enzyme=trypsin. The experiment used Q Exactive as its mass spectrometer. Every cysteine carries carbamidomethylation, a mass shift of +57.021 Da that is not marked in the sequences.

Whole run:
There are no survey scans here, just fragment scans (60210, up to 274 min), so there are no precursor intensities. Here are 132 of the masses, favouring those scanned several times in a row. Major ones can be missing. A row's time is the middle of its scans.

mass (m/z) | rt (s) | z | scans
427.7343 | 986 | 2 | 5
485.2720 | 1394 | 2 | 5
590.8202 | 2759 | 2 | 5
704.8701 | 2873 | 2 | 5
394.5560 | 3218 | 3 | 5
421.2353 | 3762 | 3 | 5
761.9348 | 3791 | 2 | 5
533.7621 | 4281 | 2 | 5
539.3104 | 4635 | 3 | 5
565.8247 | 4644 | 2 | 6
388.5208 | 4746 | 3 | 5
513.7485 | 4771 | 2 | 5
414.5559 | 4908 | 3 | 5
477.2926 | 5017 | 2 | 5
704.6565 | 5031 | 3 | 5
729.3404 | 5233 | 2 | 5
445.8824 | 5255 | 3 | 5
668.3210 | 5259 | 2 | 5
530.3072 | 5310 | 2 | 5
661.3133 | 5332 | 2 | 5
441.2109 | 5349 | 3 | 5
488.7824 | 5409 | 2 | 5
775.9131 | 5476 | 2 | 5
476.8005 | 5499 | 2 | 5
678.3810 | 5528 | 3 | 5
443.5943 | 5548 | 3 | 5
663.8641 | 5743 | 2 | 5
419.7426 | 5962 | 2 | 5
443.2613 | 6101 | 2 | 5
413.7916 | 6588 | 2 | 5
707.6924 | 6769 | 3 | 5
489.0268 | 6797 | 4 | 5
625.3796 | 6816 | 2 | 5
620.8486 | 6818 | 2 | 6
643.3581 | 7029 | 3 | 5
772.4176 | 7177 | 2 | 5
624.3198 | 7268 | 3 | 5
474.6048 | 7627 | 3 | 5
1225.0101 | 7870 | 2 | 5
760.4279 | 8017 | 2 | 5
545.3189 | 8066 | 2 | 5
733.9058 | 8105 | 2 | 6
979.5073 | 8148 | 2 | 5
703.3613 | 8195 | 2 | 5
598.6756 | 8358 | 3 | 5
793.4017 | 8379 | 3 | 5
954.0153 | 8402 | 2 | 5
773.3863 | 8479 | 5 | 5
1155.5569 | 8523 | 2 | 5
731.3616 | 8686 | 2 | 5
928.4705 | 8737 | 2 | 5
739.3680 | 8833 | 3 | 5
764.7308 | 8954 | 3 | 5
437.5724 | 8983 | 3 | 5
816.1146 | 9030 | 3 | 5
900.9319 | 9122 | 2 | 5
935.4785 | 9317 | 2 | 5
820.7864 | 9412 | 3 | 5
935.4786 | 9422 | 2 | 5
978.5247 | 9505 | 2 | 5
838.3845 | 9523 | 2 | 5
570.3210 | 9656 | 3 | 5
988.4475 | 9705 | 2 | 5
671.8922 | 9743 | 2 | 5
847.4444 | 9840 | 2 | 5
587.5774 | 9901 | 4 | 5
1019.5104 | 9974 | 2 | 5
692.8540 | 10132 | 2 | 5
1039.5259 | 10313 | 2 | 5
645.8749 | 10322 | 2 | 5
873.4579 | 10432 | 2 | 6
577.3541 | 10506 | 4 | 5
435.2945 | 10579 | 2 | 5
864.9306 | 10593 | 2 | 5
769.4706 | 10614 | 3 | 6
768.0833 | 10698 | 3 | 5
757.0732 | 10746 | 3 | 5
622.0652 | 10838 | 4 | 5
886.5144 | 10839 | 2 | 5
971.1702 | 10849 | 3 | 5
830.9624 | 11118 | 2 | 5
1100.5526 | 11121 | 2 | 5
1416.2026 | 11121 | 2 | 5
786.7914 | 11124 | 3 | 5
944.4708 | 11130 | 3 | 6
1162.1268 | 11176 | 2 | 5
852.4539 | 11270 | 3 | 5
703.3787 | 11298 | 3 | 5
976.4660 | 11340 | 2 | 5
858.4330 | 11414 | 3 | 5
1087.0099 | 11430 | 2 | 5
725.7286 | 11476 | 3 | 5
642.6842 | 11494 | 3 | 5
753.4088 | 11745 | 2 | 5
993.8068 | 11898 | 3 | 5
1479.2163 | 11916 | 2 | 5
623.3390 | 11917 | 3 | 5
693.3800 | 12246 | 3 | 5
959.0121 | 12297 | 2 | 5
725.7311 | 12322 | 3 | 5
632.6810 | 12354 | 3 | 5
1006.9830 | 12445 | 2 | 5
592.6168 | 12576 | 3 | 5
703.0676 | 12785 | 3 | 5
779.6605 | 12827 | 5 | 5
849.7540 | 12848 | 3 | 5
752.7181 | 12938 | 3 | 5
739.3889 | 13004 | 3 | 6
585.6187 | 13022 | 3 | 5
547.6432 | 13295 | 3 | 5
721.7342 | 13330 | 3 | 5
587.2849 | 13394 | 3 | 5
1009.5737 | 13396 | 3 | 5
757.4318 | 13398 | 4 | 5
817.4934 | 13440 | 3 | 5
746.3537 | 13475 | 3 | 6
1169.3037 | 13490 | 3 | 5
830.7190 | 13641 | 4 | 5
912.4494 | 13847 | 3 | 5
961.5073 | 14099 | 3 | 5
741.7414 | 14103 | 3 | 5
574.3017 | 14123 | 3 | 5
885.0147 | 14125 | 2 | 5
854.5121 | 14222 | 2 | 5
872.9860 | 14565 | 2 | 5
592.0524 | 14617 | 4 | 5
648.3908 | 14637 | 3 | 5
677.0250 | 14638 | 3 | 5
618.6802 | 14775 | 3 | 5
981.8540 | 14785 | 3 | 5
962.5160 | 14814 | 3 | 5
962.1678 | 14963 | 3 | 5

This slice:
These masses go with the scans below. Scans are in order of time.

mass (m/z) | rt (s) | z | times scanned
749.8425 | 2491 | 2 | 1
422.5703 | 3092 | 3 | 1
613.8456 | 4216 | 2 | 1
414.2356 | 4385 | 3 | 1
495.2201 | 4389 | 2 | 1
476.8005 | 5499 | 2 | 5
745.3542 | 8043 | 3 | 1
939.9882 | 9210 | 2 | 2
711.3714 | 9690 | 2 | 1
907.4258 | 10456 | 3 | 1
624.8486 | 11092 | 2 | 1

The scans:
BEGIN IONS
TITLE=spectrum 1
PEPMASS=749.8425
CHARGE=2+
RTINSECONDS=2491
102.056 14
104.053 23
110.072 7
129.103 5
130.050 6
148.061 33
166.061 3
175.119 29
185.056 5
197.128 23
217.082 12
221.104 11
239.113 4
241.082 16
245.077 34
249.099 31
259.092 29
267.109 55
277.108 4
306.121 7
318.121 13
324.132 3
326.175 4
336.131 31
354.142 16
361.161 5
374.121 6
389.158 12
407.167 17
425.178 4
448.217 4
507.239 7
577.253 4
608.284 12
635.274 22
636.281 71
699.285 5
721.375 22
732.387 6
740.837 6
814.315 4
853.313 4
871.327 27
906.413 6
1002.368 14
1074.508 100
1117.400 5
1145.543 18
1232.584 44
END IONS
Best match: EHSAPASLEEASDR
P(correct): 0.99
Peak assignments:
a1	102.056
H immonium	110.072
y1	175.119
a2	239.113
internal-EE-H2O	241.082
b2-H2O	249.099
internal-EE	259.092
b2	267.109
b3-H2O	336.131
b3	354.142
b4-H2O	407.167
b4	425.178
y4	448.217
y5	577.253
y12-NH3++	608.284
precursor-H2O++	740.837
y8	906.413
y10	1074.508
y11	1145.543
y12	1232.584

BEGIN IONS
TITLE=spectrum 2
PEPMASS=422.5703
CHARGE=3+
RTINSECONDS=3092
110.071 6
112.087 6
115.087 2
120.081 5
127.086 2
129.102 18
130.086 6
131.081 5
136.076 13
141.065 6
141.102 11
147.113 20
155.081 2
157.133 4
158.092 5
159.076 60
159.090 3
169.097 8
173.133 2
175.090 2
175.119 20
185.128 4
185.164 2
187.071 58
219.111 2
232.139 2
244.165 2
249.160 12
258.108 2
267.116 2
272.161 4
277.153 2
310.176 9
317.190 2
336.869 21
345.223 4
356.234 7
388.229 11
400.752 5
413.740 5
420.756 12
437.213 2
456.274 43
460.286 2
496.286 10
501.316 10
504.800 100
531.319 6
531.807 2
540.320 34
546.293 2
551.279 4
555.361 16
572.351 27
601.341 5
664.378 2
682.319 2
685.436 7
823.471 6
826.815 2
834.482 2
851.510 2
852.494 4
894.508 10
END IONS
Best match: DAAPAERPILGR
P(correct): 0.99
Peak assignments:
R-NH3 immonium	112.087
internal-AP-CO	141.102
y1-NH3	158.092
a2	159.076
internal-AP	169.097
y1	175.119
b2	187.071
y2	232.139
b3	258.108
y9+++	336.869
y3	345.223
y6++	356.234
y7++	420.756
y8++	456.274
y9-NH3++	496.286
y9++	504.800
y10-H2O++	531.319
y10-NH3++	531.807
y10++	540.320
b11++	546.293
y5	555.361
internal-PAERPI	664.378
y7-NH3	823.471
y8-NH3	894.508

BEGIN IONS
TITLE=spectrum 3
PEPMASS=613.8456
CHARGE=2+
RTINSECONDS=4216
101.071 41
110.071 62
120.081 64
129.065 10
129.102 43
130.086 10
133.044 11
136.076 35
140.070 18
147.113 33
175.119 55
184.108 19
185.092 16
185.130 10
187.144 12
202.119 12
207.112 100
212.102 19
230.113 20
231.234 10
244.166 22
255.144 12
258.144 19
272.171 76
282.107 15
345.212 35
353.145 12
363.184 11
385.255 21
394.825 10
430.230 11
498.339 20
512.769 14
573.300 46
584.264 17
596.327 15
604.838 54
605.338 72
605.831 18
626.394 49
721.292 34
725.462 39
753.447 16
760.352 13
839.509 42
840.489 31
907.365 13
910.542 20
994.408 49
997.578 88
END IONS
Best match: QTSANVQILPR
P(correct): 0.99
Peak assignments:
a1	101.071
y1	175.119
a2	202.119
b2-H2O	212.102
b2	230.113
y2-NH3	255.144
y2	272.171
y3	385.255
y4	498.339
b6-NH3	584.264
precursor-H2O++	604.838
precursor-H2O++ iso1	605.338
y5	626.394
y6	725.462
y7	839.509
y8	910.542
y9	997.578

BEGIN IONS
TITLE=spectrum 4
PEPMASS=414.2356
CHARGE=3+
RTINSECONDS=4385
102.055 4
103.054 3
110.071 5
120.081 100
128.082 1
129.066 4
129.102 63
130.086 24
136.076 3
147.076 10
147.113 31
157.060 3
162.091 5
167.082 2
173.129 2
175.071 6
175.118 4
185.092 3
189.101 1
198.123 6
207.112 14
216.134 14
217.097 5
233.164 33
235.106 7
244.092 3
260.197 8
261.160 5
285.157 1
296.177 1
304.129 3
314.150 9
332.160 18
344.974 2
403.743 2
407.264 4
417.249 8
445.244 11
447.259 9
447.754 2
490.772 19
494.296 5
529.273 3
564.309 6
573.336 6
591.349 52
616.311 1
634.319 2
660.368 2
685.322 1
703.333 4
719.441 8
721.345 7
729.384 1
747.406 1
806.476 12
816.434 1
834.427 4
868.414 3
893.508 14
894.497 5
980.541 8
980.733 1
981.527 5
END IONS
Best match: IFSSSKPSFIK
P(correct): 0.99
Peak assignments:
F immonium	120.081
y1-H2O	129.102
y1-NH3	130.086
internal-SS-CO	147.076
y1	147.113
internal-SS-H2O	157.060
internal-PS-H2O	167.082
internal-SS	175.071
internal-PS	185.092
internal-SK-H2O	198.123
internal-FS-CO	207.112
internal-SK	216.134
internal-FS-H2O	217.097
a2	233.164
internal-FS	235.106
y2	260.197
b2	261.160
y5++	296.177
internal-PSF-H2O	314.150
internal-PSF	332.160
y7++	403.743
y3	407.264
internal-PSFI	445.244
y8++	447.259
y9++	490.772
y4	494.296
y10++	564.309
y5-H2O	573.336
y5	591.349
y6	719.441
b7-H2O	729.384
b7	747.406
y7	806.476
b8-H2O	816.434
b8	834.427
y8	893.508
y9	980.541

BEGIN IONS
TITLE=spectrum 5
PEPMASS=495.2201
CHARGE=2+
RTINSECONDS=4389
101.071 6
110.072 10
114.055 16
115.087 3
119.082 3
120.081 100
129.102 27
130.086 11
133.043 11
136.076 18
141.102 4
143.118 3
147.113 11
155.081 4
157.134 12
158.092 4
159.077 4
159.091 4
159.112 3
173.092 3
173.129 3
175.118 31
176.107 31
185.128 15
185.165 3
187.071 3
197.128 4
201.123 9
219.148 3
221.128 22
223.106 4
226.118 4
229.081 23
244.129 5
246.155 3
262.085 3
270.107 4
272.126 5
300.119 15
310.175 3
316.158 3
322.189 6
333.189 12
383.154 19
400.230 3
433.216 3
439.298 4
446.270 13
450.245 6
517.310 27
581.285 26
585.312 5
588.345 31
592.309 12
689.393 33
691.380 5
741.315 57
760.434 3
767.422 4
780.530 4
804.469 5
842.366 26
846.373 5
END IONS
Best match: FTCMQFR
P(correct): 0.99
Peak assignments:
Q immonium	101.071
F immonium	120.081
C(cam) immonium	133.043
y1-NH3	158.092
y1	175.118
a2	221.128
y2	322.189
y3-NH3	433.216
y3	450.245
y4	581.285
y5	741.315
y6	842.366

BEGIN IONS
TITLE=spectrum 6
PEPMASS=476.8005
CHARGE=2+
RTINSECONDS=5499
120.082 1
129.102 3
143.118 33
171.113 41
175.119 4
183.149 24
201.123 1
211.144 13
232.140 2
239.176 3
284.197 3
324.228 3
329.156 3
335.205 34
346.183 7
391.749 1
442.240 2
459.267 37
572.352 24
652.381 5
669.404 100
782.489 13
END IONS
Best match: AVLPIINGR
P(correct): 0.99
Peak assignments:
a2	143.118
b2	171.113
y1	175.119
internal-LP-CO	183.149
internal-LP	211.144
y2	232.140
b3	284.197
internal-LPI	324.228
y3-NH3	329.156
y6++	335.205
y3	346.183
y7++	391.749
y4-NH3	442.240
y4	459.267
y5	572.352
y6-NH3	652.381
y6	669.404
y7	782.489

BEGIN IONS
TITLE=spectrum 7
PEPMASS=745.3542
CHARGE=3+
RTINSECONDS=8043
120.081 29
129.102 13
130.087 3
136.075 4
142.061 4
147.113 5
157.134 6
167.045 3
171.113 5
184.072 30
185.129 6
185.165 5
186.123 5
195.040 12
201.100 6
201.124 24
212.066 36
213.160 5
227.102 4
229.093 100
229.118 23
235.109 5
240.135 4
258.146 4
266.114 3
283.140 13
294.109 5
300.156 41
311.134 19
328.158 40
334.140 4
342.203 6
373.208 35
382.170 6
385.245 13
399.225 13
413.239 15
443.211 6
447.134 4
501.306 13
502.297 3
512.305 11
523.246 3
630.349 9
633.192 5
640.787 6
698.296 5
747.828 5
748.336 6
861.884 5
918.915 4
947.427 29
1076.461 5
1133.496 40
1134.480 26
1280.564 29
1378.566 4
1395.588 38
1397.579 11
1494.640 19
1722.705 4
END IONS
Best match: NNVALDIVDFGETDDDKPEK
P(correct): 0.99
Peak assignments:
F immonium	120.081
y1-H2O	129.102
y1-NH3	130.087
y1	147.113
internal-AL-CO	157.134
internal-VA	171.113
internal-AL	185.129
internal-IV-CO	185.165
a2	201.100
internal-LD-CO	201.124
b2-NH3	212.066
internal-IV	213.160
internal-PE	227.102
b2	229.093
internal-LD	229.118
y2-H2O	258.146
y5-NH3++	300.156
b3-NH3	311.134
b3	328.158
internal-FGE	334.140
internal-LDI	342.203
y3	373.208
b4-NH3	382.170
internal-VALD	399.225
internal-ALDI	413.239
internal-DIVD	443.211
internal-TDDD	447.134
y4	501.306
y11++	640.787
y12++	698.296
y13++	747.828
y13++ iso1	748.336
y15++	861.884
y8	947.427
y9	1076.461
y10	1133.496
y11	1280.564
y12-NH3	1378.566
y12	1395.588
y13	1494.640

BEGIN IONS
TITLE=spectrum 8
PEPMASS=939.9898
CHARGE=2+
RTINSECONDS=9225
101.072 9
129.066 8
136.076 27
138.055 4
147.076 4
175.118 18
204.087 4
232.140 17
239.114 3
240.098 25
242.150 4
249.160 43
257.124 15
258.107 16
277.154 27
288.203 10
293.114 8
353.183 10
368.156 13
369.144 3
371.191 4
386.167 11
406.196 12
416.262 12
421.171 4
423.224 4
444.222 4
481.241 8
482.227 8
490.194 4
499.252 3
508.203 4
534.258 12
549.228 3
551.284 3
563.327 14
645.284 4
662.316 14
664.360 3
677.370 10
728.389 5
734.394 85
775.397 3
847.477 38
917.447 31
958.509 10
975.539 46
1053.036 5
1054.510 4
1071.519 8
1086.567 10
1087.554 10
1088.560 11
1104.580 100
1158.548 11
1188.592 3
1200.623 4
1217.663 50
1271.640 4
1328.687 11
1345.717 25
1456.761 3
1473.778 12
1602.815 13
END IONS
Best match: LYEQQIEQLGNFQLR
P(correct): 0.99
Peak assignments:
Q immonium	101.072
Y immonium	136.076
y1	175.118
internal-EQ-H2O	240.098
internal-QI	242.150
a2	249.160
internal-QQ	257.124
internal-EQ	258.107
b2	277.154
y2	288.203
internal-YE	293.114
internal-QIE-H2O	353.183
internal-EQQ-H2O	368.156
internal-QIE	371.191
internal-EQQ	386.167
b3	406.196
y3	416.262
internal-YEQ	421.171
internal-EQQI	499.252
b4	534.258
internal-YEQQ	549.228
y4	563.327
b5-NH3	645.284
b5	662.316
y11-H2O++	664.360
y5	677.370
y12-H2O++	728.389
y6	734.394
b6	775.397
y7	847.477
y8-NH3	958.509
y8	975.539
y9-H2O	1086.567
y9-NH3	1087.554
y9-NH3 iso1	1088.560
y9	1104.580
y10-NH3	1200.623
y10	1217.663
y11-NH3	1328.687
y11	1345.717
y12-NH3	1456.761
y12	1473.778
y13	1602.815

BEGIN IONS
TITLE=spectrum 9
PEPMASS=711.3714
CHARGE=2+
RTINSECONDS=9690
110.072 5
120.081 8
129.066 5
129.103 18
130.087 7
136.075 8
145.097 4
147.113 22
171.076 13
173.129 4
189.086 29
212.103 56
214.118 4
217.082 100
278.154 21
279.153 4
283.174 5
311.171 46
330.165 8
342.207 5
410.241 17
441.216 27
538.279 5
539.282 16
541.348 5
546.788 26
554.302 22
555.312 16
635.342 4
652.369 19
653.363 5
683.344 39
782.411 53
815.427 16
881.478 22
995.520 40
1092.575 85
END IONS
Best match: TDLPNVVELYMK
P(correct): 0.99
Peak assignments:
y1-H2O	129.103
y1-NH3	130.087
Y immonium	136.075
y1	147.113
a2	189.086
internal-PN	212.103
internal-NV	214.118
b2	217.082
y2	278.154
internal-PNV	311.171
b3	330.165
internal-PNVV	410.241
y3	441.216
y9-NH3++	538.279
internal-PNVVE	539.282
y9++	546.788
y4	554.302
internal-PNVVEL	652.369
y5	683.344
y6	782.411
y7	881.478
y8	995.520
y9	1092.575

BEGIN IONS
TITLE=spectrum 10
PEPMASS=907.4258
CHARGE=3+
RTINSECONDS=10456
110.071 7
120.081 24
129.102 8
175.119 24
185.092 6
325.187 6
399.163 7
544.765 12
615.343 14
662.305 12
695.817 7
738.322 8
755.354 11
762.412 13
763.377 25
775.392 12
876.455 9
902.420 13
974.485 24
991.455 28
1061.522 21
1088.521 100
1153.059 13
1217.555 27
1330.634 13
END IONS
Best match: NPLNGMQFTCNLLEPSELTEEQR
P(correct): 0.90
Peak assignments:
F immonium	120.081
y1	175.119
internal-PS	185.092
b3	325.187
y9++	544.765
y5	662.305
b7-NH3	738.322
b7	755.354
y6	775.392
b8	902.420
y8	991.455
y9	1088.521
y10	1217.555
y11	1330.634

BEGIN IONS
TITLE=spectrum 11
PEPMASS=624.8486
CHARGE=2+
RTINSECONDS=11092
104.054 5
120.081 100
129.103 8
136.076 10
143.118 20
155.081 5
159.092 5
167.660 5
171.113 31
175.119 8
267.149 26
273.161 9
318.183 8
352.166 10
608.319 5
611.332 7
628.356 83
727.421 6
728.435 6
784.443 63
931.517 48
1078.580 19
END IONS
Best match: no confident match

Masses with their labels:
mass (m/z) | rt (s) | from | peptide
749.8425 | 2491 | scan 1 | EHSAPASLEEASDR
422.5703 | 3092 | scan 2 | DAAPAERPILGR
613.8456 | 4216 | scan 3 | QTSANVQILPR
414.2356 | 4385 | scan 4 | IFSSSKPSFIK
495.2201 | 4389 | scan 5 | FTCMQFR
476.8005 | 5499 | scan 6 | AVLPIINGR
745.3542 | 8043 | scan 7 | NNVALDIVDFGETDDDKPEK
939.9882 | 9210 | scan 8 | LYEQQIEQLGNFQLR
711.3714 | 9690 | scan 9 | TDLPNVVELYMK
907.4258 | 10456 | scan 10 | NPLNGMQFTCNLLEPSELTEEQR
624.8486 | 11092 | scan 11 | unlabelled